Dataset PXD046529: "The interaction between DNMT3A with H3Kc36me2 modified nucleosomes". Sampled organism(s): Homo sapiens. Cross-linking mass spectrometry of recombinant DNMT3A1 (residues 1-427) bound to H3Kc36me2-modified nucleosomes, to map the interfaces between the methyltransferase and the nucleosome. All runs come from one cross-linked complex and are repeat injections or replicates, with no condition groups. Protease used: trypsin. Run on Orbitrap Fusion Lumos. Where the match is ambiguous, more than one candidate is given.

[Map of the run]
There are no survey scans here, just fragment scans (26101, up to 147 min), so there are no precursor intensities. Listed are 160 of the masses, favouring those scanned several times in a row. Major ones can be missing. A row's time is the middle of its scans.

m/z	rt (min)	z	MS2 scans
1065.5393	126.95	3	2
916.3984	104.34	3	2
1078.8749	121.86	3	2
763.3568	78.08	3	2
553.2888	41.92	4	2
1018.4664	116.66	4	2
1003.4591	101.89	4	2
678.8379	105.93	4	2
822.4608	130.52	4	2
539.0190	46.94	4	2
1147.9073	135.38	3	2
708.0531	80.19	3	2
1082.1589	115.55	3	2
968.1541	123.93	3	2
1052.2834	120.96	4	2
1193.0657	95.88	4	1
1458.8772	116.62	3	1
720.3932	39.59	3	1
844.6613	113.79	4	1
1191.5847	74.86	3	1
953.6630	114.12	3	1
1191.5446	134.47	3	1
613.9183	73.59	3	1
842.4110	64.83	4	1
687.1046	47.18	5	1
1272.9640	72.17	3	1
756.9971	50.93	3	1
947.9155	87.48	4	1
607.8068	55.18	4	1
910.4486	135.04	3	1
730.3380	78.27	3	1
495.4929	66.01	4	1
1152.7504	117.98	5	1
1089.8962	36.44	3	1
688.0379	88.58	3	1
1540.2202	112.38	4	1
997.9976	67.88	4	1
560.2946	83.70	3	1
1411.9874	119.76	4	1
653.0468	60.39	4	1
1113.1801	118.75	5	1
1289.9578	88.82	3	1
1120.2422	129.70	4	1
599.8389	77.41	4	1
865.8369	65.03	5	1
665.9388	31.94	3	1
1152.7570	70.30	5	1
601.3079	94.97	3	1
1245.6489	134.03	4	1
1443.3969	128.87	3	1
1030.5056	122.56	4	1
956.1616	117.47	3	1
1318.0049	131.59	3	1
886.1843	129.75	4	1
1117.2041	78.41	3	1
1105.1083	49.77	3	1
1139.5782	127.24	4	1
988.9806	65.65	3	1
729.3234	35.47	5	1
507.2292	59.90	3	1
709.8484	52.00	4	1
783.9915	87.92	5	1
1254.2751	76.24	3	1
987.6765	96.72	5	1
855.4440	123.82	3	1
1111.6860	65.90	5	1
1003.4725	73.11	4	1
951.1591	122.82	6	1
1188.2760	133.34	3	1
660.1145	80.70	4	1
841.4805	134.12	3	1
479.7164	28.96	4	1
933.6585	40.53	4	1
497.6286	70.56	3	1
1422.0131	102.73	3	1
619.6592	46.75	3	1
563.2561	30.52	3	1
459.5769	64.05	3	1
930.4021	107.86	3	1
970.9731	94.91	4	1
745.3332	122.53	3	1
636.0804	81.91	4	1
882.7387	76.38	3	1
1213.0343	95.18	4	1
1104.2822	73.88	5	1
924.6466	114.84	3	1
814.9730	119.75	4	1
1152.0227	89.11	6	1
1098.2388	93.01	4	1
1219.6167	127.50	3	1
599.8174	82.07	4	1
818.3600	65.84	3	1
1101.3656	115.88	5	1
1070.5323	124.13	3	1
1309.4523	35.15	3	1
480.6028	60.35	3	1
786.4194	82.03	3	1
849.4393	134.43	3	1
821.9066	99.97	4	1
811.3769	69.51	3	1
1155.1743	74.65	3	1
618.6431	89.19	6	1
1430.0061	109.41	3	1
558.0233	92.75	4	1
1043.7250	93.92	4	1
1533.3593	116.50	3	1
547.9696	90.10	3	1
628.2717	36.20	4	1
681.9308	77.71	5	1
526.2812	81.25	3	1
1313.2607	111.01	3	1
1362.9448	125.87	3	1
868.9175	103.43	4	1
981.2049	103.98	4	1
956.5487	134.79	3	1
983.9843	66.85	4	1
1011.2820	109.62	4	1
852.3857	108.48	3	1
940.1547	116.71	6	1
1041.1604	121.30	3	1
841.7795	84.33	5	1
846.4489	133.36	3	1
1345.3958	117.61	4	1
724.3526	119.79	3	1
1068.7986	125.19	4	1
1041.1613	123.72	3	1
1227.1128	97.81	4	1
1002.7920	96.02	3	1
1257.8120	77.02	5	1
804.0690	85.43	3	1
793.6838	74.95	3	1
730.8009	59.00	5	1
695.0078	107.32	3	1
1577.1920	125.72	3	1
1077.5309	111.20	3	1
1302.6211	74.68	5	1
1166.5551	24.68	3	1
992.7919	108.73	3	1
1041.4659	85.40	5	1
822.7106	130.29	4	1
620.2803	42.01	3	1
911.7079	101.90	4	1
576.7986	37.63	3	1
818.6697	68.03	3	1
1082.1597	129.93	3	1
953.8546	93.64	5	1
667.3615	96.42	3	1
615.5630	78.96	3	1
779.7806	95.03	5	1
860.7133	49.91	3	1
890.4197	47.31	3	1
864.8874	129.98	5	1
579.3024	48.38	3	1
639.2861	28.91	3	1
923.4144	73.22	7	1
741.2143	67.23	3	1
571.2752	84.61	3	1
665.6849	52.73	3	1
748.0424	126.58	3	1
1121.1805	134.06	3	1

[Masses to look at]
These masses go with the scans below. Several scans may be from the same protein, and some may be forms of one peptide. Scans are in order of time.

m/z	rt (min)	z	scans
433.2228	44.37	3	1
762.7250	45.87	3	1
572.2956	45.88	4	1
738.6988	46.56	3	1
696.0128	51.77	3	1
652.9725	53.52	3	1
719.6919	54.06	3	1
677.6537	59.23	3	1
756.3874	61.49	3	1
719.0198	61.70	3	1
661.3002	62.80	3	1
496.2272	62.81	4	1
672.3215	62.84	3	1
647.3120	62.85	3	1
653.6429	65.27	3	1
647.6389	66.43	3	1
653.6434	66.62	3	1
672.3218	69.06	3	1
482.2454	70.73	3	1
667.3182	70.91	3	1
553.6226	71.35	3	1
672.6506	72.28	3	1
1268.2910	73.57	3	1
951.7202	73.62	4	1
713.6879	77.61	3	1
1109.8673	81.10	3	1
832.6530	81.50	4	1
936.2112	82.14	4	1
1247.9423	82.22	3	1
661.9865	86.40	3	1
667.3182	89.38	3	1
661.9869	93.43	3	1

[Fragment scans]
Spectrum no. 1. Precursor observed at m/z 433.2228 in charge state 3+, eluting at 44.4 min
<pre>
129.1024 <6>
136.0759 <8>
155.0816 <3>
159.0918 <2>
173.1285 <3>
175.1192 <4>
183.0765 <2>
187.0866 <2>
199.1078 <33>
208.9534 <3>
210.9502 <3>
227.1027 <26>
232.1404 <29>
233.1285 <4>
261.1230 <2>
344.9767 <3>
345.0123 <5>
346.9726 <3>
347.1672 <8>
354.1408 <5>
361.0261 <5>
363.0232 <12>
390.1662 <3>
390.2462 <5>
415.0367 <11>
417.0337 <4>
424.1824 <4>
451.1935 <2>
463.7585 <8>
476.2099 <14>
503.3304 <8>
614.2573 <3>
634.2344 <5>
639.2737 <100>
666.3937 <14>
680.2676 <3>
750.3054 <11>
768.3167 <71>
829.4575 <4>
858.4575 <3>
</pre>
Annotated peaks:
175.1192	y1 +R
390.2462	y3 +SK
503.3304	y4 +I
666.3937	y5 +Y
829.4575	y6 +Y
463.7585	y7 2+ +P
183.0765	b2-NH3
354.1408	b4-H2O
451.1935	b5-H2O
614.2573	b6-H2O
136.0759	imm(Y)
Best hit: QAGDPYYISKR (fairly high, 90%)

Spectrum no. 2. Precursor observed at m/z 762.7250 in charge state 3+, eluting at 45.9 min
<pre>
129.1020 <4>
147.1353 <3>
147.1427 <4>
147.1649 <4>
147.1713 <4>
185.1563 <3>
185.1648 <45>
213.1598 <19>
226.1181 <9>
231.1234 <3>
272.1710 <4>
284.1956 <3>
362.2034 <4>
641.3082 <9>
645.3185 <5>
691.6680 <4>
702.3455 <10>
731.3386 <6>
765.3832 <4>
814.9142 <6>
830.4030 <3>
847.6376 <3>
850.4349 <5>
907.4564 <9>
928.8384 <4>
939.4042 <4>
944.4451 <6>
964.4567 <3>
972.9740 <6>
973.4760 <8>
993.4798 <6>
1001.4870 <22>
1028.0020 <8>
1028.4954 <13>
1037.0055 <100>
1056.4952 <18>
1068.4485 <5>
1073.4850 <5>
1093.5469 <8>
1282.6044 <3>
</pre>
Annotated peaks:
362.2034	y3 +SQK
645.3185	y6 +PGE
702.3455	y7 +G
830.4030	y8 +Q
944.4451	y9 +N
1073.4850	y10 +E
129.1020	y1-H2O
Best hit: KAKVIAGMNAVEENQGPGESQK as its M+1 isotope (fairly high, 90%)

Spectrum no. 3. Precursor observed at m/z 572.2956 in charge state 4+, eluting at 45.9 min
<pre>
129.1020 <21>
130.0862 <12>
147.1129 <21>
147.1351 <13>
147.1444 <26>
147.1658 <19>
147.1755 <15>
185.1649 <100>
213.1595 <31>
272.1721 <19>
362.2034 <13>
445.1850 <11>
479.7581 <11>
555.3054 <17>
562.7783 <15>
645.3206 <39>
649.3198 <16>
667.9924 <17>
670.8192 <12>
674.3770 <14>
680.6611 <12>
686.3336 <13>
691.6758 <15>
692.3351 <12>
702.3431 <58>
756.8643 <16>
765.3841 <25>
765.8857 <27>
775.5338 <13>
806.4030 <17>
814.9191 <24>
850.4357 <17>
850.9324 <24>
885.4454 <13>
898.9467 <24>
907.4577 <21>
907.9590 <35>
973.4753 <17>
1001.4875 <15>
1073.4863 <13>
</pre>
Annotated peaks:
147.1129	y1 +K
362.2034	y3 +SQ
645.3206	y6 +PGE
702.3431	y7 +G
1073.4863	y10 +ENQ
129.1020	y1-H2O
130.0862	y1-NH3
Best hit: KAKVIAGMNAVEENQGPGESQK as its M+1 isotope (low, 60%)

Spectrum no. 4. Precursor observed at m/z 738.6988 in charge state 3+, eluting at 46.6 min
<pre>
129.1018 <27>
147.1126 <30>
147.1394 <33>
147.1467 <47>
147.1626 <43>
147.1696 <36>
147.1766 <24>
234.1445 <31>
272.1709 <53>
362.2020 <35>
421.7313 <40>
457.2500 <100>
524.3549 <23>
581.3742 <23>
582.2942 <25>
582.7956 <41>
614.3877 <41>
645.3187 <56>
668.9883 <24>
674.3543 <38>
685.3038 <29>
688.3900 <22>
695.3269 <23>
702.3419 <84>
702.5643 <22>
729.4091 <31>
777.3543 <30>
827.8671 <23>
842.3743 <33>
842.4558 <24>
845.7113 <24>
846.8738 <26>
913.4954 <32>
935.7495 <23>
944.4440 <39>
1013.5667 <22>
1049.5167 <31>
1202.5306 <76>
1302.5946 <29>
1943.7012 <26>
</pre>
Annotated peaks:
147.1126	y1 +K
362.2020	y3 +SQ
645.3187	y6 +PGE
702.3419	y7 +G
944.4440	y9 +NQ
1202.5306	y11 +EE
842.4558	b8
421.7313	b8 2+
913.4954	b9 +A
457.2500	b9 2+
129.1018	y1-H2O
Best hit: AK[Carbamidomethyl]VIAGMNAVEENQGPGESQK (very low, 25%); or AKVIAGM[Carbamidomethyl]NAVEENQGPGESQK (very low, 5%)

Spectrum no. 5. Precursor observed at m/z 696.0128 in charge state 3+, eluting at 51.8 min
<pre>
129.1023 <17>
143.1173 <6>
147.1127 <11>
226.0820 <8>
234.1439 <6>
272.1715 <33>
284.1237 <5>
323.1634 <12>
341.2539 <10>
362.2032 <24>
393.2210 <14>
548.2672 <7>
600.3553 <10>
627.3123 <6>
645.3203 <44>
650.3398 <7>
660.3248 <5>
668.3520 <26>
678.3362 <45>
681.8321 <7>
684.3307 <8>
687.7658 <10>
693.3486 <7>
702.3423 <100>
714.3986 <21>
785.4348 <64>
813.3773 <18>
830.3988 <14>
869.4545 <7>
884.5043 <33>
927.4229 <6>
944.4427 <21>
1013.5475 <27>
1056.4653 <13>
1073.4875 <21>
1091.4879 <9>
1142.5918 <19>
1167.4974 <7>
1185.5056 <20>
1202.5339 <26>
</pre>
Annotated peaks:
147.1127	y1 +K
362.2032	y3 +SQ
548.2672	y5 +GE
645.3203	y6 +P
323.1634	y6 2+
702.3423	y7 +G
830.3988	y8 +Q
944.4427	y9 +N
1073.4875	y10 +E
1202.5339	y11 +E
341.2539	b3 +KVI
600.3553	b6 +AGM
714.3986	b7 +N
785.4348	b8 +A
393.2210	b8 2+
884.5043	b9 +V
1013.5475	b10 +E
1142.5918	b11 +E
129.1023	y1-H2O
627.3123	y6-H2O
684.3307	y7-H2O
813.3773	y8-NH3
927.4229	y9-NH3
1056.4653	y10-NH3
1185.5056	y11-NH3
284.1237	int PGE
Best hit: KVIAGMNAVEENQGPGESQK (high, 99%)

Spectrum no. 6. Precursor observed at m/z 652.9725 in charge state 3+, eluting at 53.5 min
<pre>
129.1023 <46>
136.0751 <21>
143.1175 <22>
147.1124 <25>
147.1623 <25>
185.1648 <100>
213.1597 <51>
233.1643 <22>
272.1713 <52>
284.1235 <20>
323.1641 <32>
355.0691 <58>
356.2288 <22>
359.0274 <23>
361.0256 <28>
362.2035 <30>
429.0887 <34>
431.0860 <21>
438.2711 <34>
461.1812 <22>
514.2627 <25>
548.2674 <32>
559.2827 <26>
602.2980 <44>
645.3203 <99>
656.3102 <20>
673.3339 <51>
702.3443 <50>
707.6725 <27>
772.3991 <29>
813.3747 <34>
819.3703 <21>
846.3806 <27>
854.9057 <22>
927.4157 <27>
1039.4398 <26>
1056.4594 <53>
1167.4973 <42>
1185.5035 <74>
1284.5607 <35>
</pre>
Annotated peaks:
147.1124	y1 +K
362.2035	y3 +SQ
548.2674	y5 +GE
645.3203	y6 +P
323.1641	y6 2+
702.3443	y7 +G
927.4157	y9 +N[Ammonia-loss]Q
1056.4594	y10 +E
1185.5035	y11 +E
1284.5607	y12 +V
213.1597	b2 +VI
602.2980	b6
673.3339	b7 +A
772.3991	b8 +V
129.1023	y1-H2O
813.3747	y8-NH3
1039.4398	y10-NH3
1167.4973	y11-H2O
656.3102	b7-NH3
185.1648	a2
284.1235	int PGE
Best hit: VIAGM[Oxidation]NAVEEN[Ammonia-loss]QGPGESQK (low, 45%); or VIAGM[Oxidation]NAVEENQ[Ammonia-loss]GPGESQK (very low, 30%)

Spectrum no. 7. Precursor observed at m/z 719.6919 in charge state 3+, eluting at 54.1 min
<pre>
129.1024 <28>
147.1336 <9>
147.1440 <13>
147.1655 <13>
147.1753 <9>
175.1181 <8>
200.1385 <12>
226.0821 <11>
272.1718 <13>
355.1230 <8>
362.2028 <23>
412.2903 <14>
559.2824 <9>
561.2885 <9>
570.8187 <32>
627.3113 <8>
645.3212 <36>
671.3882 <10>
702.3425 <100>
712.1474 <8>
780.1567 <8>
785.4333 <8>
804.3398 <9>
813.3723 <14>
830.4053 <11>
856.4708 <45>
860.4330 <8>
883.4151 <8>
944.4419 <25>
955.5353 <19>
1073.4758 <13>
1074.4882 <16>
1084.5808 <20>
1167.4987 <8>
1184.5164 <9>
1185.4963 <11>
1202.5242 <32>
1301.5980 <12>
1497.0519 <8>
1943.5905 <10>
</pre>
Compared with scan 5, this peptide measures about 71.04 Da heavier. The peaks in common include that scan's y3, y6, y7, y8, y9, y10 and y11. Moved by the same mass: that scan's b3 to 412.2903 (b4 here), b6 to 671.3882 (b7 here), b7 to 785.4333 (b8 here), b8 to 856.4708 (b9 here), b9 to 955.5353 (b10 here).
Annotated peaks:
362.2028	y3 +SQK
645.3212	y6 +PGE
702.3425	y7 +G
830.4053	y8 +Q
944.4419	y9 +N
1073.4758	y10 +E
1202.5242	y11 +E
1301.5980	y12 +V
200.1385	b2 +AK
412.2903	b4 +VI
671.3882	b7 +AGM
785.4333	b8 +N
856.4708	b9 +A
955.5353	b10 +V
1084.5808	b11 +E
129.1024	y1-H2O
627.3113	y6-H2O
813.3723	y8-NH3
1184.5164	y11-H2O
1185.4963	y11-NH3
1074.4882	y10 13C
Best hit: AKVIAGMNAVEENQGPGESQK (high, 99%)

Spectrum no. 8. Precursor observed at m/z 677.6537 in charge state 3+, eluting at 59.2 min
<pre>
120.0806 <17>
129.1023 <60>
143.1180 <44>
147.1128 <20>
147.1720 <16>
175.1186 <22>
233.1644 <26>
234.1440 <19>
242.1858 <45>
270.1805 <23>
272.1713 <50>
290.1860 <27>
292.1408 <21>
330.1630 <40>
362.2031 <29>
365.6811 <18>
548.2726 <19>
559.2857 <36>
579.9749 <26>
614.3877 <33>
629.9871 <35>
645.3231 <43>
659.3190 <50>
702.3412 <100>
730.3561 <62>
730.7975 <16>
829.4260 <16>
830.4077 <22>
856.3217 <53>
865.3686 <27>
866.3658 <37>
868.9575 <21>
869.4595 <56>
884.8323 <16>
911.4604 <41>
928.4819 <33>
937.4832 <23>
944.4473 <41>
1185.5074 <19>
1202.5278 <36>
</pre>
Compared with scan 5, the neutral mass is about 55.08 Da lighter. Shared peaks include scan 5's y1, y3, y5, y6, y7, y8, y9 and y11. Shifted by that mass: scan 5's b7 to 659.3190 (b6 here), b8 to 730.3561 (b7 here), b9 to 829.4260 (b8 here).
Annotated peaks:
147.1128	y1 +K
362.2031	y3 +SQ
548.2726	y5 +GE
645.3231	y6 +P
702.3412	y7 +G
830.4077	y8 +Q
944.4473	y9 +N
1202.5278	y11 +EE
270.1805	b2 +[Carbamidomethyl]-VI
659.3190	b6
730.3561	b7 +A
829.4260	b8 +V
1185.5074	y11-NH3
129.1023	a1
242.1858	a2
Best hit: [Carbamidomethyl]-VIAGM[Oxidation]NAVEENQGPGESQK (low, 60%)

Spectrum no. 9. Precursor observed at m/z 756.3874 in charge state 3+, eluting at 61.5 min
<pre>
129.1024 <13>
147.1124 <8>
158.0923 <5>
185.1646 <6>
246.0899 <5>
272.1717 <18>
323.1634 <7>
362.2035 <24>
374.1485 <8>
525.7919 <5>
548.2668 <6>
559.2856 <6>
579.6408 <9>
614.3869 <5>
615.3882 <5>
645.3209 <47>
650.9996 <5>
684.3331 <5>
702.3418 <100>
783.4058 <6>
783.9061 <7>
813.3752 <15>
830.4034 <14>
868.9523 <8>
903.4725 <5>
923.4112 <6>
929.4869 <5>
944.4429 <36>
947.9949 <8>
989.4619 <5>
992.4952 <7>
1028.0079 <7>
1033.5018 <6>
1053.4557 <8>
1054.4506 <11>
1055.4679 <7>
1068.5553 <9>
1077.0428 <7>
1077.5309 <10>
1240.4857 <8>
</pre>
Annotated peaks:
147.1124	y1 +K
362.2035	y3 +SQ
548.2668	y5 +GE
645.3209	y6 +P
323.1634	y6 2+
702.3418	y7 +G
830.4034	y8 +Q
944.4429	y9 +N
1055.4679	y10 +E[Dehydrated]
783.4058	b15 2+
129.1024	y1-H2O
684.3331	y7-H2O
813.3752	y8-NH3
246.0899	int MN
374.1485	int AGMN
783.9061	b15 2+ 13C
Best hit: KAKVIAGMNAVEE[Dehydrated]NQGPGESQK (very low, 30%); or KAKVIAGMNAVE[Dehydrated]ENQGPGESQK (very low, 10%)

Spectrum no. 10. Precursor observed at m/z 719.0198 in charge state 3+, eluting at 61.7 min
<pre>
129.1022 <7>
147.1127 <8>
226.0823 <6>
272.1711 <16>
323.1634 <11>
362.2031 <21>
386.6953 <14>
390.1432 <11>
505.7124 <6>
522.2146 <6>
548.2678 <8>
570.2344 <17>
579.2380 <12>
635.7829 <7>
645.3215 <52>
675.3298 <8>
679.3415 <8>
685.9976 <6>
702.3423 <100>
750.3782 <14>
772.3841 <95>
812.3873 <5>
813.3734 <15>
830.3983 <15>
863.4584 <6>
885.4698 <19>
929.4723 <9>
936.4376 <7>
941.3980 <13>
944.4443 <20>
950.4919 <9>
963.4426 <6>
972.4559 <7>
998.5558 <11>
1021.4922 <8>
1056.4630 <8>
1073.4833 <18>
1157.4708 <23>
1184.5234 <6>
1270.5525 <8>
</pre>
Annotated peaks:
147.1127	y1 +K
362.2031	y3 +SQ
548.2678	y5 +GE
645.3215	y6 +P
323.1634	y6 2+
702.3423	y7 +G
830.3983	y8 +Q
944.4443	y9 +N
1073.4833	y10 +E
1184.5234	y11 +E[Dehydrated]
129.1022	y1-H2O
812.3873	y8-H2O
813.3734	y8-NH3
1056.4630	y10-NH3
390.1432	int AGM[Oxidation]N
Best hit: AKVIAGM[Oxidation]NAVE[Dehydrated]ENQGPGESQK (very low, 30%)

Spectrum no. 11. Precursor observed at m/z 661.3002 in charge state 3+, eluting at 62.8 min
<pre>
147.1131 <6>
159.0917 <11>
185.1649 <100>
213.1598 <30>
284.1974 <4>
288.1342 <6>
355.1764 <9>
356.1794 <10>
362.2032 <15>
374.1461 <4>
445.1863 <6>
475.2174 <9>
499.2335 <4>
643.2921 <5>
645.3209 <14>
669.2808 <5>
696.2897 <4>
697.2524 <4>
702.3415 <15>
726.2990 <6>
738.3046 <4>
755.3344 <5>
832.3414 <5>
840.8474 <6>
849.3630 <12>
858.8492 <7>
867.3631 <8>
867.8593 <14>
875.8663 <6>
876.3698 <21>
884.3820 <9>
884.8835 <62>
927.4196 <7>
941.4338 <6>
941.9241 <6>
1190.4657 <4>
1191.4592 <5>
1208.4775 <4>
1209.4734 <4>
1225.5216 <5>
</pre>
Annotated peaks:
147.1131	y1 +K
362.2032	y3 +SQ
645.3209	y6 +PGE
702.3415	y7 +G
213.1598	b2 +VI
284.1974	b3 +A
927.4196	y9-NH3
1208.4775	y11-H2O
840.8474	y16-H2O 2+
876.3698	y17-H2O 2+
185.1649	a2
1209.4734	y11-H2O 13C
Best hit: VIAGMNAVEENQGPGESQK with an aluminium ion in place of three protons (+23.958 Da) (unlocalised) (low, 40%)

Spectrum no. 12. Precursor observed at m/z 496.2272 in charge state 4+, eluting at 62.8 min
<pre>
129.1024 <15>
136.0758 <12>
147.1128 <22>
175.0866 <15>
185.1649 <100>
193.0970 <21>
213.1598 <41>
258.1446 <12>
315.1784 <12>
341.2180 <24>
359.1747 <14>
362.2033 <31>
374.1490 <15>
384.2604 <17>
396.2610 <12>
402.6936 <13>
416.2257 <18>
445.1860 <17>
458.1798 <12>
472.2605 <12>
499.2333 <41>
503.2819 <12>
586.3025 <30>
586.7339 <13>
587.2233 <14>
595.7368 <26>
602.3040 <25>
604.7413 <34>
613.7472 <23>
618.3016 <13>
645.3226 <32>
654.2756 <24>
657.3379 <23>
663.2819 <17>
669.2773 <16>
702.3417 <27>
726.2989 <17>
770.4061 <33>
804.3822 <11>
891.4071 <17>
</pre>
Compared with scan 5, the neutral mass is about 104.14 Da lighter. The peaks in common include scan 5's y1, y3, y6 and y7.
Annotated peaks:
147.1128	y1 +K
362.2033	y3 +SQ
645.3226	y6 +PGE
702.3417	y7 +G
613.7472	y11 2+
663.2819	y12 2+ +V
213.1598	b2 +VI
341.2180	b4 +AG
472.2605	b5 +M
586.3025	b6 +N
657.3379	b7 +A
129.1024	y1-H2O
258.1446	y2-NH3
604.7413	y11-H2O 2+
654.2756	y12-H2O 2+
185.1649	a2
374.1490	int AGMN
Best hit: VIAGMNAVEENQGPGESQK + an aluminium ion in place of three protons (+23.958 Da) (site open) (fairly high, 90%)

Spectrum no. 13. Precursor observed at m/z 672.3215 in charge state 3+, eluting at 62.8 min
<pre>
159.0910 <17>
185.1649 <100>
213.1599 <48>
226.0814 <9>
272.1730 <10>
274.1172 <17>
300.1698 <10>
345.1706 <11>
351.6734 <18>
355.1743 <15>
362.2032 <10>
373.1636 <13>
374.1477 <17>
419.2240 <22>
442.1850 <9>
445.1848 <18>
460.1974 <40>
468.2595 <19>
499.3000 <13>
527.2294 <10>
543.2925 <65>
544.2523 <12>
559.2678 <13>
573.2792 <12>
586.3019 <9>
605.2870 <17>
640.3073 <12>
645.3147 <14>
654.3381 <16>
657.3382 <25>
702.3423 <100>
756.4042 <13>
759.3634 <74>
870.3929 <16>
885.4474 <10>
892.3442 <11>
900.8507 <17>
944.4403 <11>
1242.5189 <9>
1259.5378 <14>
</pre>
Compared with scan 12, the neutral mass is about 33.06 Da heavier. Shared peaks include scan 12's b2, b6, b7 and y3.
Annotated peaks:
362.2032	y3 +SQK
605.2870	y5 +GE[Carbamidomethyl]
702.3423	y6 +P
351.6734	y6 2+
759.3634	y7 +G
1259.5378	y11
213.1599	b2 +VI
586.3019	b6
657.3382	b7 +A
756.4042	b8 +V
885.4474	b9 +E
870.3929	y8-NH3
1242.5189	y11-NH3
640.3073	b7-NH3
185.1649	a2
374.1477	int AGMN
Best hit: VIAGMNAVEENQGPGE[Carbamidomethyl]SQK (low, 50%); or VIAGMNAVEENQGPGESQK[Carbamidomethyl] (very low, 15%)

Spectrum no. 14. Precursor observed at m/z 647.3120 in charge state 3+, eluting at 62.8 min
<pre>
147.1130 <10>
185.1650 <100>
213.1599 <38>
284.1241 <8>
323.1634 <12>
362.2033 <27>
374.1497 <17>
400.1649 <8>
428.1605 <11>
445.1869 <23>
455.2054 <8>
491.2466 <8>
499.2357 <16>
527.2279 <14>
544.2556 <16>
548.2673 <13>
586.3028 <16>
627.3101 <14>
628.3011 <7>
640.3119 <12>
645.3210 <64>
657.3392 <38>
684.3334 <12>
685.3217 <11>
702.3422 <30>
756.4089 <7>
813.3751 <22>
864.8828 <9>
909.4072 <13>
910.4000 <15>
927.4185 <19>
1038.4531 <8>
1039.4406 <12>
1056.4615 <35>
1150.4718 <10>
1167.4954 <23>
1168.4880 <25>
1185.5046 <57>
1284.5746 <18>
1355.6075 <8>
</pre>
Annotated peaks:
147.1130	y1 +K
362.2033	y3 +SQ
491.2466	y4 +E
548.2673	y5 +G
645.3210	y6 +P
323.1634	y6 2+
702.3422	y7 +G
213.1599	b2 +VI
586.3028	b6
657.3392	b7 +A
756.4089	b8 +V
627.3101	y6-H2O
684.3334	y7-H2O
685.3217	y7-NH3
813.3751	y8-NH3
927.4185	y9-NH3
1038.4531	y10-NH3
1167.4954	y11-NH3
640.3119	b7-NH3
185.1650	a2
284.1241	int PGE
374.1497	int AGMN
Best hit: VIAGMNAVEE[Dehydrated]NQGPGESQK (low, 45%); or VIAGMNAVE[Dehydrated]ENQGPGESQK (low, 45%)

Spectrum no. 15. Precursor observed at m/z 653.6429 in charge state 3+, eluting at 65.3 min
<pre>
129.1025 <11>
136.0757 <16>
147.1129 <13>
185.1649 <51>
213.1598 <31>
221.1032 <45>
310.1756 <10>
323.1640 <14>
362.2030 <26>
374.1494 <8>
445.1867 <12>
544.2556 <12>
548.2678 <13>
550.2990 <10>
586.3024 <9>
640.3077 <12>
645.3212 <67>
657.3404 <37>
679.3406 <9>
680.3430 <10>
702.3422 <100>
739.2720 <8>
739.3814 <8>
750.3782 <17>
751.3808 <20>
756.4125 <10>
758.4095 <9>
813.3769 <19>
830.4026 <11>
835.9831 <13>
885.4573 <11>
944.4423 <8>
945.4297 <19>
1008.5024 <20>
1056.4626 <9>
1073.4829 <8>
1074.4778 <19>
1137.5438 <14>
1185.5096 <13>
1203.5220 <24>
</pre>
Compared with scan 12, the neutral mass is about 22.97 Da lighter. The peaks in common include that scan's b2, b6, b7, y1, y3, y6 and y7.
Annotated peaks:
147.1129	y1 +K
362.2030	y3 +SQ
548.2678	y5 +GE
645.3212	y6 +P
323.1640	y6 2+
702.3422	y7 +G
830.4026	y8 +Q
945.4297	y9 +N[Deamidated]
1074.4778	y10 +E
1203.5220	y11 +E
213.1598	b2 +VI
586.3024	b6
657.3404	b7 +A
756.4125	b8 +V
885.4573	b9 +E
129.1025	y1-H2O
813.3769	y8-NH3
1056.4626	y10-H2O
1185.5096	y11-H2O
640.3077	b7-NH3
739.3814	b8-NH3
185.1649	a2
374.1494	int AGMN
Best hit: VIAGMNAVEEN[Deamidated]QGPGESQK (high, 98%)

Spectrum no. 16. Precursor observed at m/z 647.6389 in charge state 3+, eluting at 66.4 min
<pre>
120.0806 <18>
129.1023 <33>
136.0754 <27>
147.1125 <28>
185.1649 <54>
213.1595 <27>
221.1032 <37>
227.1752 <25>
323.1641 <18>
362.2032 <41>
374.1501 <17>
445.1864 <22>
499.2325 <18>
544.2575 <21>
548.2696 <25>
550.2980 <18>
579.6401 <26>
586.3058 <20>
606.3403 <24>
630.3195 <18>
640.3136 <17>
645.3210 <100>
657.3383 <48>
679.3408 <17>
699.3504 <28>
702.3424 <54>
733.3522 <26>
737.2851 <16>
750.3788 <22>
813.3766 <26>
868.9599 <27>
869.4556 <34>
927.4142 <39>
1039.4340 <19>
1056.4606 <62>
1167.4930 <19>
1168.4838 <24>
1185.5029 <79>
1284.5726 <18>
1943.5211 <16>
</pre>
Annotated peaks:
147.1125	y1 +K
362.2032	y3 +SQ
548.2696	y5 +GE
645.3210	y6 +P
323.1641	y6 2+
702.3424	y7 +G
927.4142	y9 +N[Ammonia-loss]Q
1056.4606	y10 +E
1185.5029	y11 +E
1284.5726	y12 +V
213.1595	b2 +VI
586.3058	b6
657.3383	b7 +A
129.1023	y1-H2O
813.3766	y8-NH3
1039.4340	y10-NH3
1167.4930	y11-H2O
1168.4838	y11-NH3
640.3136	b7-NH3
185.1649	a2
374.1501	int AGMN
Best hit: VIAGMNAVEEN[Ammonia-loss]QGPGESQK (low, 40%); or VIAGMNAVEENQ[Ammonia-loss]GPGESQK (very low, 35%)

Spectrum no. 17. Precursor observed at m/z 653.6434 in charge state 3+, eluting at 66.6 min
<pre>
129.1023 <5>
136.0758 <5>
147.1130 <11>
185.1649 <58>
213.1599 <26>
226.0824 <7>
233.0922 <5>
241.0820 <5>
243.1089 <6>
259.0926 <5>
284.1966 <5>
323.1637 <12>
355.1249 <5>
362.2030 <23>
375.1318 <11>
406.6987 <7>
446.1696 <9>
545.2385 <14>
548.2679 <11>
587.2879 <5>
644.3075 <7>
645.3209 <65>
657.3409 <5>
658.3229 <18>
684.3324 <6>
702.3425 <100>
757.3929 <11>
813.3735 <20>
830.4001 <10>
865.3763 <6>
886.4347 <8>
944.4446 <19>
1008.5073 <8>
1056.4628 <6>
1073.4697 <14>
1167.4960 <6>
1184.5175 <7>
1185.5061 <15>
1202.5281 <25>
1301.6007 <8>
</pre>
Same precursor as scan 15. A modification may sit on another residue here, which would move the fragments between the two sites. Recurring here: scan 15's b2, y1, y3, y5, y6, y6 2+, y7 and y8.
Annotated peaks:
147.1130	y1 +K
362.2030	y3 +SQ
548.2679	y5 +GE
645.3209	y6 +P
323.1637	y6 2+
702.3425	y7 +G
830.4001	y8 +Q
944.4446	y9 +N
1202.5281	y11 +EE
1301.6007	y12 +V
213.1599	b2 +VI
284.1966	b3 +A
587.2879	b6 +GMN[Deamidated]
658.3229	b7 +A
757.3929	b8 +V
886.4347	b9 +E
129.1023	y1-H2O
684.3324	y7-H2O
813.3735	y8-NH3
406.6987	y8-H2O 2+
1056.4628	y10-NH3
1184.5175	y11-H2O
1185.5061	y11-NH3
865.3763	y17-NH3 2+
185.1649	a2
241.0820	int EE-H2O
243.1089	int NQ
259.0926	int EE
375.1318	int AGMN[Deamidated]
Best hit: VIAGMN[Deamidated]AVEENQGPGESQK (fairly high, 95%)

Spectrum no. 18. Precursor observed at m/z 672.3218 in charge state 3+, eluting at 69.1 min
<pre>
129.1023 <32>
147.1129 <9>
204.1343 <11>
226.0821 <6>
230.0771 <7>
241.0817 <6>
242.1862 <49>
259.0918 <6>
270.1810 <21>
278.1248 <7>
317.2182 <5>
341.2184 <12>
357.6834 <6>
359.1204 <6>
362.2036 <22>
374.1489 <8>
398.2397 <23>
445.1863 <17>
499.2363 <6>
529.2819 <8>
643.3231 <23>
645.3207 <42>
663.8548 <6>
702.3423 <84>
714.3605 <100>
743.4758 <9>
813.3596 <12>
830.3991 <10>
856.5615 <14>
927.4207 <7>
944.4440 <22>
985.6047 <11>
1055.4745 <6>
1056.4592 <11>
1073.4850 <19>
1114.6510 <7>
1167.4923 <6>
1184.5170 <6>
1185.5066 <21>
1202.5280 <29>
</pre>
Against scan 12, the neutral mass is about 33.06 Da heavier. Recurring here: that scan's y1, y3, y6 and y7.
Annotated peaks:
147.1129	y1 +K
362.2036	y3 +SQ
645.3207	y6 +PGE
702.3423	y7 +G
830.3991	y8 +Q
944.4440	y9 +N
1073.4850	y10 +E
1202.5280	y11 +E
270.1810	b2 +[Carbamidomethyl]-VI
341.2184	b3 +A
398.2397	b4 +G
529.2819	b5 +M
643.3231	b6 +N
714.3605	b7 +A
927.4207	y9-NH3
1055.4745	y10-H2O
1056.4592	y10-NH3
1184.5170	y11-H2O
1185.5066	y11-NH3
129.1023	a1
242.1862	a2
241.0817	int EE-H2O
259.0918	int EE
374.1489	int AGMN
Best hit: [Carbamidomethyl]-VIAGMNAVEENQGPGESQK (medium, 75%)

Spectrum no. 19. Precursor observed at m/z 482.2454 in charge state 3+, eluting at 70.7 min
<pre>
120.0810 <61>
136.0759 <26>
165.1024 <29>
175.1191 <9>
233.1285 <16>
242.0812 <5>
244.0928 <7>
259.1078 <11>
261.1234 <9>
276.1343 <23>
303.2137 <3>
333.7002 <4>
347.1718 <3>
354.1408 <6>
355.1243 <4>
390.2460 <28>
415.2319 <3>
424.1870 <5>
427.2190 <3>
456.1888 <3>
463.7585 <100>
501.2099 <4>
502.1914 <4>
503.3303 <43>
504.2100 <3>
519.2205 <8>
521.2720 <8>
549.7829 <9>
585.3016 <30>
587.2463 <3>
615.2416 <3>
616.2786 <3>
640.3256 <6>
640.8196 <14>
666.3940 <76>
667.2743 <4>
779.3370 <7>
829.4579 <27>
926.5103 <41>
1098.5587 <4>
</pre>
Compared with scan 1, the neutral mass is about 147.07 Da heavier. Recurring here: scan 1's y1, y3, y4, y5, y6 and y7 2+.
Annotated peaks:
175.1191	y1 +R
303.2137	y2 +K
390.2460	y3 +S
503.3303	y4 +I
666.3940	y5 +Y
333.7002	y5 2+
829.4579	y6 +Y
415.2319	y6 2+
926.5103	y7 +P
463.7585	y7 2+
521.2720	y8 2+ +D
1098.5587	y9 +G
549.7829	y9 2+
585.3016	y10 2+ +A
276.1343	b2 +FQ
347.1718	b3 +A
519.2205	b5 +GD
616.2786	b6 +P
779.3370	b7 +Y
640.3256	y11-H2O 2+
640.8196	y11-NH3 2+
259.1078	b2-NH3
501.2099	b5-H2O
502.1914	b5-NH3
233.1285	int PY-CO
244.0928	int AGD
261.1234	int PY
424.1870	int PYY
120.0810	imm(F)
136.0759	imm(Y)
Best hit: FQAGDPYYISKR (high, 99%)

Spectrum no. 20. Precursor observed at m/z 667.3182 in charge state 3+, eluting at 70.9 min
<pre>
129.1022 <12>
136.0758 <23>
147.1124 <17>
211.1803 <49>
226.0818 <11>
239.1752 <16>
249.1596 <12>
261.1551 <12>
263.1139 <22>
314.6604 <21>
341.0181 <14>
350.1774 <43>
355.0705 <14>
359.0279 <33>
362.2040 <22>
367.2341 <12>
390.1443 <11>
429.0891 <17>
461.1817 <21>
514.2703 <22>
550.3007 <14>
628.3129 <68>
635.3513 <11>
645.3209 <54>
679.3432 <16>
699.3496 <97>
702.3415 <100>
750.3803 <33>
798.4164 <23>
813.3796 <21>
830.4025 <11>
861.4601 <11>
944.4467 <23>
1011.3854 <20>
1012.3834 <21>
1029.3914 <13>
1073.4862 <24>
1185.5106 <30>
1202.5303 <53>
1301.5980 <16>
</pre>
Against scan 12, the neutral mass is about 18.05 Da heavier. The peaks in common include that scan's y1, y3, y6 and y7.
Annotated peaks:
147.1124	y1 +K
362.2040	y3 +SQ
645.3209	y6 +PGE
702.3415	y7 +G
830.4025	y8 +Q
944.4467	y9 +N
1073.4862	y10 +E
1202.5303	y11 +E
1301.5980	y12 +V
239.1752	b2 +[Delta:H(2)C(2)]-VI
367.2341	b4 +AG
514.2703	b5 +M[Oxidation]
628.3129	b6 +N
699.3496	b7 +A
798.4164	b8 +V
129.1022	y1-H2O
813.3796	y8-NH3
1185.5106	y11-NH3
635.3513	b7-CH4SO
211.1803	a2
390.1443	int AGM[Oxidation]N
Best hit: [Delta:H(2)C(2)]-VIAGM[Oxidation]NAVEENQGPGESQK (medium, 80%)

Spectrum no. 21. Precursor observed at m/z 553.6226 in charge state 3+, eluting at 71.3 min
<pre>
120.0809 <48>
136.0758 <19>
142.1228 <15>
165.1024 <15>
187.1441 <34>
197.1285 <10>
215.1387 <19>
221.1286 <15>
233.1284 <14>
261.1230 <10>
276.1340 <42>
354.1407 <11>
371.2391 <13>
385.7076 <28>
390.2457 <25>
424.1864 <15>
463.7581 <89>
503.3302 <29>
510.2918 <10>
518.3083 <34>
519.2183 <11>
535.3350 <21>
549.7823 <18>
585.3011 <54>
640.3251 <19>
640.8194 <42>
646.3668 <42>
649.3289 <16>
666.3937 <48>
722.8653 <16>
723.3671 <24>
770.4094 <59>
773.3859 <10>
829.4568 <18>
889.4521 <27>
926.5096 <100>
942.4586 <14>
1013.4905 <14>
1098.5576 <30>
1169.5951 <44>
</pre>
Relative to scan 19, the neutral mass is about 214.13 Da heavier. Recurring here: scan 19's y4, y5, y6, y7, y7 2+, y9, y9 2+ and y10 2+.
Annotated peaks:
390.2457	y3 +SKR
503.3302	y4 +I
666.3937	y5 +Y
829.4568	y6 +Y
926.5096	y7 +P
463.7581	y7 2+
1098.5576	y9 +GD
549.7823	y9 2+
1169.5951	y10 +A
585.3011	y10 2+
649.3289	y11 2+ +Q
722.8653	y12 2+ +F
773.3859	y13 2+ +T
215.1387	b2 +LT
640.3251	y11-H2O 2+
640.8194	y11-NH3 2+
197.1285	b2-H2O
187.1441	a2
233.1284	int PY-CO
261.1230	int PY
276.1340	int FQ
424.1864	int PYY
120.0809	imm(F)
136.0758	imm(Y)
723.3671	y12 2+ 13C
Best hit: LTFQAGDPYYISKR (high, 99%)

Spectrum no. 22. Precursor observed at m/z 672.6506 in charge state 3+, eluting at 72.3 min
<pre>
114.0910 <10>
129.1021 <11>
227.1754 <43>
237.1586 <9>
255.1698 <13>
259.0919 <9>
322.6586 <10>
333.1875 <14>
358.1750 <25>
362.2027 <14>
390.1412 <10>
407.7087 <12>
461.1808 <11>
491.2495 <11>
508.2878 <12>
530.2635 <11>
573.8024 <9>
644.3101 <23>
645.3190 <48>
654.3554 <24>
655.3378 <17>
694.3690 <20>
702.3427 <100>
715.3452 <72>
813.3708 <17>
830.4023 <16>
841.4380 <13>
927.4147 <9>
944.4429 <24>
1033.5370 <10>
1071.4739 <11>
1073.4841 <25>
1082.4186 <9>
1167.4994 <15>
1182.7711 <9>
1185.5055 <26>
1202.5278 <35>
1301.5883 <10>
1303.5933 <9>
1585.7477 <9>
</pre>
Against scan 12, this peptide measures about 34.05 Da heavier. The peaks in common include scan 12's y3, y6 and y7.
Annotated peaks:
362.2027	y3 +SQK
491.2495	y4 +E
645.3190	y6 +PG
702.3427	y7 +G
830.4023	y8 +Q
944.4429	y9 +N
1073.4841	y10 +E
1202.5278	y11 +E
1301.5883	y12 +V
255.1698	b2 +[Acetyl]-VI
530.2635	b5 +AGM[Oxidation]
644.3101	b6 +N
715.3452	b7 +A
129.1021	y1-H2O
813.3708	y8-NH3
927.4147	y9-NH3
1185.5055	y11-NH3
237.1586	b2-H2O
114.0910	a1
227.1754	a2
259.0919	int EE
390.1412	int AGM[Oxidation]N
Best hit: [Acetyl]-VIAGM[Oxidation]NAVEENQGPGESQK (fairly high, 85%)

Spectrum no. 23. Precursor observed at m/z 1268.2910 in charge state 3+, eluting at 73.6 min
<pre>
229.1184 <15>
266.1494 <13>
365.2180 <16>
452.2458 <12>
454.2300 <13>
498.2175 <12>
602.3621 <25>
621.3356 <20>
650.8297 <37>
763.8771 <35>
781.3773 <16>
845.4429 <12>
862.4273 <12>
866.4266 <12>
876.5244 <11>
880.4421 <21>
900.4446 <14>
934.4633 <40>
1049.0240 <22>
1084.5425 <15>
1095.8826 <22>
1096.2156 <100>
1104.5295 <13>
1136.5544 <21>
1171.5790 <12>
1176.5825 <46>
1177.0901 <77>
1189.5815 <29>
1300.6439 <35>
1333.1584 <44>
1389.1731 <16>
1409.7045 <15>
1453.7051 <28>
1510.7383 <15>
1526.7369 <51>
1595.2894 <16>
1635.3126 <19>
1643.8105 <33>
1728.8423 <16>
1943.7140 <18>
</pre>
Annotated peaks:
1177.0901	y24 2+
1595.2894	y32 2+
1643.8105	y33 2+ +P
229.1184	b2 +VE
781.3773	b8
880.4421	b9 +V
1136.5544	b11 +QQ
1084.5425	y22-NH3 2+
1389.1731	y28-NH3 2+
1635.3126	y33-NH3 2+
498.2175	b5-H2O
862.4273	b9-H2O
266.1494	int PPA
365.2180	int PPAV
454.2300	int PASPT
621.3356	int PPAVQQ
Best hit: VEEASPPAVQQPTDPASPTVATTPEPVGSDAGDKNATK[Acetyl] as its M+1 isotope (low, 50%); or VEEASPPAVQQPTDPASPTVATTPEPVGSDAGDK[Acetyl]NATK as its M+1 isotope (very low, 10%)

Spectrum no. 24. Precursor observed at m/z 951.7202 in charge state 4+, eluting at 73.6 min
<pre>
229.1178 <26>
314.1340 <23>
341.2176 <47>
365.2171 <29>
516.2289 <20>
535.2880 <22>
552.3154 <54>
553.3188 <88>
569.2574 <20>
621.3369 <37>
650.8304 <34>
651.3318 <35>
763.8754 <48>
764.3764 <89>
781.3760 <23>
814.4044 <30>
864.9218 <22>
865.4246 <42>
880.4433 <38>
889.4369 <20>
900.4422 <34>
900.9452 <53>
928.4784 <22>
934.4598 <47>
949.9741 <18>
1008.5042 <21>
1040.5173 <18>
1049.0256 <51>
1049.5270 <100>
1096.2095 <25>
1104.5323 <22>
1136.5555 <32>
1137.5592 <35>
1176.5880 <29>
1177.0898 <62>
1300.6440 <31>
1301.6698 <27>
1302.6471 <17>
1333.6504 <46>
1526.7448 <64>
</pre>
Annotated peaks:
651.3318	y13 2+
764.3764	y15 2+ +PE
865.4246	y17 2+ +TT
900.9452	y18 2+ +A
1049.5270	y21 2+ +PTV
1177.0898	y24 2+ +PAS
1333.6504	y27 2+ +PTD
889.4369	y27 3+
1096.2095	y33 3+
229.1178	b2 +VE
516.2289	b5 +EAS
781.3760	b8 +PPA
880.4433	b9 +V
1008.5042	b10 +Q
1136.5555	b11 +Q
1040.5173	y21-H2O 2+
314.1340	int PTD
569.2574	int PTDPAS
621.3369	int PPAVQQ
1137.5592	b11 13C
Best hit: VEEASPPAVQQPTDPASPTVATTPEPVGSDAGDK[Acetyl]NATK as its M+2 isotope (medium, 65%); or VEEASPPAVQQPTDPASPTVATTPEPVGSDAGDKNATK[Acetyl] as its M+2 isotope (very low, 20%)

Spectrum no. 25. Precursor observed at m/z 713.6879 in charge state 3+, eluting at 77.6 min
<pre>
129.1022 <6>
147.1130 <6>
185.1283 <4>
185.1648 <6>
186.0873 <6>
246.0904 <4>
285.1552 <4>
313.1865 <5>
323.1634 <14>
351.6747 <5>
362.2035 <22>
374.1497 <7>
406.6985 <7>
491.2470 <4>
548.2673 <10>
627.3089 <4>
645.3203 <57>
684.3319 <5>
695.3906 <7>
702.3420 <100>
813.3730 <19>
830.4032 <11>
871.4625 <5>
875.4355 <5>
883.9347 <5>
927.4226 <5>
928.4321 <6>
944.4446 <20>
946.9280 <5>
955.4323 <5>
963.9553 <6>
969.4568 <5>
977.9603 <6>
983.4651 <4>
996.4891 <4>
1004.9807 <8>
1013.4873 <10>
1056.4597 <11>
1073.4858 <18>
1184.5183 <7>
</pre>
Against scan 7, the neutral mass is about 18.01 Da lighter. Recurring here: that scan's y3, y6, y7, y8, y9 and y10. Moved by the same mass: scan 7's y11 to 1184.5183.
Annotated peaks:
147.1130	y1 +K
362.2035	y3 +SQ
491.2470	y4 +E
548.2673	y5 +G
645.3203	y6 +P
323.1634	y6 2+
702.3420	y7 +G
351.6747	y7 2+
830.4032	y8 +Q
944.4446	y9 +N
1073.4858	y10 +E
1184.5183	y11 +E[Dehydrated]
129.1022	y1-H2O
627.3089	y6-H2O
684.3319	y7-H2O
813.3730	y8-NH3
406.6985	y8-H2O 2+
927.4226	y9-NH3
1056.4597	y10-NH3
185.1283	int IA
186.0873	int NA
246.0904	int MN
285.1552	int NAV
374.1497	int AGMN
928.4321	y9-NH3 13C
Best hit: AKVIAGMNAVE[Dehydrated]ENQGPGESQK (low, 55%)

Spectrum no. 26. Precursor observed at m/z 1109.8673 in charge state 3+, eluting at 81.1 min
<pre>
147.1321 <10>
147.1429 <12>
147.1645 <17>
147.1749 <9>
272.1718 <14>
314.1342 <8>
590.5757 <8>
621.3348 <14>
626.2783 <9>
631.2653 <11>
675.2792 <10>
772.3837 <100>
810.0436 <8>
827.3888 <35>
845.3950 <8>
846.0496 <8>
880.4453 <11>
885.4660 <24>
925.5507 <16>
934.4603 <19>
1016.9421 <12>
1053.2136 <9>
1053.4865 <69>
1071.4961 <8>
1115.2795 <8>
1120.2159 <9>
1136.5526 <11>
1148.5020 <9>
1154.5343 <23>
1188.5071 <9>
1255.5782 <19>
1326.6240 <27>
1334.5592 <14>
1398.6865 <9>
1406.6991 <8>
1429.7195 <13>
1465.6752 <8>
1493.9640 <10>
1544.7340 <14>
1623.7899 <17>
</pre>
Annotated peaks: no ion series assigned
Best hit: no peptide assigned

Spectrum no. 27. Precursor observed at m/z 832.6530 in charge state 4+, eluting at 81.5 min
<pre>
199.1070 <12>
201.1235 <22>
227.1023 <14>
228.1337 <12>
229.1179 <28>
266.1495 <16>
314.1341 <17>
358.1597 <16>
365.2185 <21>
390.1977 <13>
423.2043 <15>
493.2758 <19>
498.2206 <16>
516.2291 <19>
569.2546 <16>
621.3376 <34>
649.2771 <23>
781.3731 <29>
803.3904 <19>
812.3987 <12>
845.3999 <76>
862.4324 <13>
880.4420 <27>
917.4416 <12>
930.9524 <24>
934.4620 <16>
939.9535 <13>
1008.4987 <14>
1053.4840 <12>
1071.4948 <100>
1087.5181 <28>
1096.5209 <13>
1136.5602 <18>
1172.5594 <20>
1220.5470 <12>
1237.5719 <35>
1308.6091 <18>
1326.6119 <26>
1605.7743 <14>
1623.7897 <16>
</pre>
Annotated peaks:
390.1977	y4
649.2771	y7 +GSD
845.3999	y9 +PV
423.2043	y9 2+
1071.4948	y11 +PE
1326.6119	y14 +AT[Dehydrated]T
1623.7897	y17 +PTV
812.3987	y17 2+
939.9535	y20 2+ +PAS
1096.5209	y23 2+ +PTD
229.1179	b2 +VE
358.1597	b3 +E
516.2291	b5 +AS
781.3731	b8 +PPA
880.4420	b9 +V
1008.4987	b10 +Q
1136.5602	b11 +Q
1053.4840	y11-H2O
1237.5719	y13-H2O
1308.6091	y14-H2O
1605.7743	y17-H2O
803.3904	y17-H2O 2+
930.9524	y20-H2O 2+
1087.5181	y23-H2O 2+
498.2206	b5-H2O
862.4324	b9-H2O
201.1235	a2
199.1070	int PT
227.1023	int PE
228.1337	int VQ
266.1495	int PPA
314.1341	int PTD
365.2185	int PPAV
493.2758	int PPAVQ
569.2546	int PTDPAS
621.3376	int PPAVQQ
Best hit: VEEASPPAVQQPTDPASPTVAT[Dehydrated]TPEPVGSDAGDK (very low, 25%); or VEEASPPAVQQPTDPASPTVATT[Dehydrated]PEPVGSDAGDK (very low, 10%)

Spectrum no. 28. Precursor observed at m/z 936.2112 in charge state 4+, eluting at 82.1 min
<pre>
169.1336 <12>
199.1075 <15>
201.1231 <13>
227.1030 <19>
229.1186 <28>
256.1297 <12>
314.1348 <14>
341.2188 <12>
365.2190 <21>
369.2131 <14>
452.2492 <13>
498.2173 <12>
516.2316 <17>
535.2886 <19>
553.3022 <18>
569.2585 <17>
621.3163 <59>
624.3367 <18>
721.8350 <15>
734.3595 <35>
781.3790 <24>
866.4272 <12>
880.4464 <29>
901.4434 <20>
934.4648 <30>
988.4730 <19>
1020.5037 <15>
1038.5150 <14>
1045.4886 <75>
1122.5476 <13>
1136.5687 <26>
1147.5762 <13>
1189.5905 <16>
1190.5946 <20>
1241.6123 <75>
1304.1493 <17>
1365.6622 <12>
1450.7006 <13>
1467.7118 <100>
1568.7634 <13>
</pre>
Annotated peaks:
901.4434	y9
988.4730	y10 +S
1045.4886	y11 +G
1241.6123	y13 +PV
621.3163	y13 2+
1467.7118	y15 +PE
734.3595	y15 2+
1568.7634	y16 +T
229.1186	b2 +VE
516.2316	b5 +EAS
781.3790	b8 +PPA
880.4464	b9 +V
1136.5687	b11 +QQ
1450.7006	y15-NH3
498.2173	b5-H2O
201.1231	a2
199.1075	int PT
227.1030	int PE
256.1297	int ASP
314.1348	int PTD
365.2190	int PPAV
369.2131	int PTVA
553.3022	int PASPTV
569.2585	int PTDPAS
Best hit: VEEASPPAVQQPTDPASPTVATTPEPVGSD[Dehydrated]AGDKNATK (very low, 15%); or VEEASPPAVQQPTDPASPTVATTPEPVGSDAGD[Dehydrated]KNATK (very low, 15%); or VEEASPPAVQQPTDPASPTVATTPEPVGSDAGDKNAT[Dehydrated]K (very low, 10%)

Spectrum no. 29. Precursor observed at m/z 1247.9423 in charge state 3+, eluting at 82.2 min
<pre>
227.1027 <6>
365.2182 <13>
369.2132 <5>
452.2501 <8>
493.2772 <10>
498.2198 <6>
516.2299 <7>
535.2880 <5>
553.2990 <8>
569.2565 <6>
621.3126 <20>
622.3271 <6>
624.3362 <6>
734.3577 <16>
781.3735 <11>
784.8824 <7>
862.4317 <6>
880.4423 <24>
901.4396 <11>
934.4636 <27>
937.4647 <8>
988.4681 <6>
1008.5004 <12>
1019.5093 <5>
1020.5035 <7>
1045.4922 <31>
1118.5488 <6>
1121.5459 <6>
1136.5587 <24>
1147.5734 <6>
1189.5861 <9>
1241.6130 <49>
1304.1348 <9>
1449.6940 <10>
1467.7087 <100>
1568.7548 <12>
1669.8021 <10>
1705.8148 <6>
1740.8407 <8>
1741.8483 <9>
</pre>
Annotated peaks: no ion series assigned
Best hit: unidentified

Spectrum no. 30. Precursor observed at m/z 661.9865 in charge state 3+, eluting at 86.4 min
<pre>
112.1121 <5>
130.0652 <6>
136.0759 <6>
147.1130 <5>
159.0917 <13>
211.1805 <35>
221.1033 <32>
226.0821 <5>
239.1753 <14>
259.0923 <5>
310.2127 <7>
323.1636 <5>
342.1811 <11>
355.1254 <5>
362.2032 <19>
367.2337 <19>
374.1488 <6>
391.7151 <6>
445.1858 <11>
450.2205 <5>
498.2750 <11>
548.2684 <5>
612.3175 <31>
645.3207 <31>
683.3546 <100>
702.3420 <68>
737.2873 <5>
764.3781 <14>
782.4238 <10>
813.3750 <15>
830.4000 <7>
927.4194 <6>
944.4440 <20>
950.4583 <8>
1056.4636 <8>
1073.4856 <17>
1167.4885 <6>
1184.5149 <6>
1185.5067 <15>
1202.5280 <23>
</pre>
Against scan 12, this peptide measures about 2.06 Da heavier. Recurring here: scan 12's y1, y3, y6 and y7.
Annotated peaks:
147.1130	y1 +K
362.2032	y3 +SQ
548.2684	y5 +GE
645.3207	y6 +P
323.1636	y6 2+
702.3420	y7 +G
830.4000	y8 +Q
944.4440	y9 +N
1073.4856	y10 +E
1202.5280	y11 +E
239.1753	b2 +[Delta:H(2)C(2)]-VI
310.2127	b3 +A
367.2337	b4 +G
498.2750	b5 +M
612.3175	b6 +N
683.3546	b7 +A
782.4238	b8 +V
813.3750	y8-NH3
927.4194	y9-NH3
1056.4636	y10-NH3
1184.5149	y11-H2O
1185.5067	y11-NH3
211.1805	a2
259.0923	int EE
374.1488	int AGMN
Best hit: [Delta:H(2)C(2)]-VIAGMNAVEENQGPGESQK (fairly high, 90%)

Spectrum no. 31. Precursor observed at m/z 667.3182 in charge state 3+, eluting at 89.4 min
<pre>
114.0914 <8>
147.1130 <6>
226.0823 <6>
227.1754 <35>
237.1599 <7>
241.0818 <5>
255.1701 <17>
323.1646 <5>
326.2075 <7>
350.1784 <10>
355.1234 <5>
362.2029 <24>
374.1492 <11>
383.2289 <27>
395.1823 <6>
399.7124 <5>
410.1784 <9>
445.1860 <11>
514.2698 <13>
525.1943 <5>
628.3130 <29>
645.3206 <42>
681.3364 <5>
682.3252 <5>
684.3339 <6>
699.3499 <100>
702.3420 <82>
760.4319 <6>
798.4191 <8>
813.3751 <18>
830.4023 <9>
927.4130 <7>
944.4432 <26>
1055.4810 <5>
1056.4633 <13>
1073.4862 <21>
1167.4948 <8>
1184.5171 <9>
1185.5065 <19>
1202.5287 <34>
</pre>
Against scan 22, the neutral mass is about 16.00 Da lighter. The peaks in common include that scan's b2, y3, y6, y7, y8, y9, y10 and y11. Shifted by that mass: scan 22's b5 to 514.2698, b6 to 628.3130, b7 to 699.3499.
Annotated peaks:
147.1130	y1 +K
362.2029	y3 +SQ
645.3206	y6 +PGE
323.1646	y6 2+
702.3420	y7 +G
830.4023	y8 +Q
944.4432	y9 +N
1073.4862	y10 +E
1202.5287	y11 +E
255.1701	b2 +[Acetyl]-VI
326.2075	b3 +A
383.2289	b4 +G
514.2698	b5 +M
628.3130	b6 +N
699.3499	b7 +A
798.4191	b8 +V
684.3339	y7-H2O
813.3751	y8-NH3
927.4130	y9-NH3
1055.4810	y10-H2O
1056.4633	y10-NH3
1184.5171	y11-H2O
1185.5065	y11-NH3
237.1599	b2-H2O
681.3364	b7-H2O
682.3252	b7-NH3
114.0914	a1
227.1754	a2
374.1492	int AGMN
Best hit: [Acetyl]-VIAGMNAVEENQGPGESQK (fairly high, 85%)

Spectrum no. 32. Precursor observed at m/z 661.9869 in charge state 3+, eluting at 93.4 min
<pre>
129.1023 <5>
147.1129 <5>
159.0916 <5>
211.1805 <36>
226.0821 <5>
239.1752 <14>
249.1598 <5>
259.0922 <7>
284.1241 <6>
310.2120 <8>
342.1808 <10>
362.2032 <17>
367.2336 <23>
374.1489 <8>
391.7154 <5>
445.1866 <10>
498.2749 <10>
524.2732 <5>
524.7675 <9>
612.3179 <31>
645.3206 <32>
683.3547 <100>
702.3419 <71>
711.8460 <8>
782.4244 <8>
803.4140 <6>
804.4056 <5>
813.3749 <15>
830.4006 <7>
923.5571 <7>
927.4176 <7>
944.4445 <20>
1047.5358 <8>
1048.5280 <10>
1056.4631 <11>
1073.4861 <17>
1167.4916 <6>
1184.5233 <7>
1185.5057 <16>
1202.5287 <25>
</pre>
Same precursor as scan 30, but 7 min later. Recurring here: that scan's y1, y3, y6, y7, y8, y9, y10 and y11.
Annotated peaks:
147.1129	y1 +K
362.2032	y3 +SQ
645.3206	y6 +PGE
702.3419	y7 +G
830.4006	y8 +Q
944.4445	y9 +N
1073.4861	y10 +E
1202.5287	y11 +E
239.1752	b2 +[Delta:H(2)C(2)]-VI
310.2120	b3 +A
367.2336	b4 +G
498.2749	b5 +M
612.3179	b6 +N
683.3547	b7 +A
782.4244	b8 +V
129.1023	y1-H2O
813.3749	y8-NH3
927.4176	y9-NH3
1056.4631	y10-NH3
1184.5233	y11-H2O
1185.5057	y11-NH3
211.1805	a2
259.0922	int EE
284.1241	int PGE
374.1489	int AGMN
Best hit: [Delta:H(2)C(2)]-VIAGMNAVEENQGPGESQK (fairly high, 85%)

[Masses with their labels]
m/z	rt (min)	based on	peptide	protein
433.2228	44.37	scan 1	QAGDPYYISKR	DNMT3A
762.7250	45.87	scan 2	KAKVIAGMNAVEENQGPGESQK as its M+1 isotope	DNMT3A
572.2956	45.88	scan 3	KAKVIAGMNAVEENQGPGESQK as its M+1 isotope (uncertain)	DNMT3A, if the peptide is right
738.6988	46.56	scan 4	AK[Carbamidomethyl]VIAGMNAVEENQGPGESQK (only a guess)	DNMT3A, if the peptide is right
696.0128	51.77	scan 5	KVIAGMNAVEENQGPGESQK	DNMT3A
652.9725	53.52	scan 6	VIAGM[Oxidation]NAVEEN[Ammonia-loss]QGPGESQK (only a guess)	DNMT3A, if the peptide is right
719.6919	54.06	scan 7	AKVIAGMNAVEENQGPGESQK	DNMT3A
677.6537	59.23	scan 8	[Carbamidomethyl]-VIAGM[Oxidation]NAVEENQGPGESQK (uncertain)	DNMT3A, if the peptide is right
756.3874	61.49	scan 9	KAKVIAGMNAVEE[Dehydrated]NQGPGESQK (only a guess)	DNMT3A, if the peptide is right
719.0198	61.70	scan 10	AKVIAGM[Oxidation]NAVE[Dehydrated]ENQGPGESQK (only a guess)	DNMT3A, if the peptide is right
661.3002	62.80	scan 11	VIAGMNAVEENQGPGESQK + an aluminium ion in place of three protons (+23.958 Da) (site open) (only a guess)	DNMT3A, if the peptide is right
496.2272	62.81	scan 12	VIAGMNAVEENQGPGESQK with an aluminium ion in place of three protons (+23.958 Da); the site is not settled	DNMT3A
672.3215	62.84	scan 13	VIAGMNAVEENQGPGE[Carbamidomethyl]SQK (uncertain)	DNMT3A, if the peptide is right
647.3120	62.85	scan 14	VIAGMNAVEE[Dehydrated]NQGPGESQK (site uncertain)	DNMT3A
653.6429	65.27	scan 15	VIAGMNAVEEN[Deamidated]QGPGESQK	DNMT3A
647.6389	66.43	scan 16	VIAGMNAVEEN[Ammonia-loss]QGPGESQK (only a guess)	DNMT3A, if the peptide is right
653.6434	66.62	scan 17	VIAGMN[Deamidated]AVEENQGPGESQK	DNMT3A
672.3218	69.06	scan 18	[Carbamidomethyl]-VIAGMNAVEENQGPGESQK (uncertain)	DNMT3A, if the peptide is right
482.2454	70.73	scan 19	FQAGDPYYISKR	DNMT3A
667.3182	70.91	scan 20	[Delta:H(2)C(2)]-VIAGM[Oxidation]NAVEENQGPGESQK (uncertain)	DNMT3A, if the peptide is right
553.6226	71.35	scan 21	LTFQAGDPYYISKR	DNMT3A
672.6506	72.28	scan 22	[Acetyl]-VIAGM[Oxidation]NAVEENQGPGESQK	DNMT3A
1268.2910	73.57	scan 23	VEEASPPAVQQPTDPASPTVATTPEPVGSDAGDKNATK[Acetyl] as its M+1 isotope (only a guess)	DNMT3A, if the peptide is right
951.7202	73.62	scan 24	VEEASPPAVQQPTDPASPTVATTPEPVGSDAGDK[Acetyl]NATK as its M+2 isotope (site uncertain)	DNMT3A
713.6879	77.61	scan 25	AKVIAGMNAVE[Dehydrated]ENQGPGESQK (uncertain)	DNMT3A, if the peptide is right
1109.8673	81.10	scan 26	unassigned	-
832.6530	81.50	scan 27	VEEASPPAVQQPTDPASPTVAT[Dehydrated]TPEPVGSDAGDK (only a guess)	DNMT3A, if the peptide is right
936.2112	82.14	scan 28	VEEASPPAVQQPTDPASPTVATTPEPVGSD[Dehydrated]AGDKNATK (only a guess)	DNMT3A, if the peptide is right
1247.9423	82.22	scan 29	unassigned	-
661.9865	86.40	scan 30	[Delta:H(2)C(2)]-VIAGMNAVEENQGPGESQK	DNMT3A
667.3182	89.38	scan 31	[Acetyl]-VIAGMNAVEENQGPGESQK	DNMT3A
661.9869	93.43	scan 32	[Delta:H(2)C(2)]-VIAGMNAVEENQGPGESQK	DNMT3A

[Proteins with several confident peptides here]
- Scans 1, 2, 5, 7, 12, 14, 15, 17, 19, 21, 22, 24, 30, 31 and 32: 8 peptides of DNA (cytosine-5)-methyltransferase 3A (DNMT3A, Q9Y6K1). These scans cover residues 188-201 and 217-276 of its 912 residues. Scans 3, 4, 6, 8, 9, 10, 11, 13, 16, 18, 20, 23, 25, 27 and 28 may belong here too.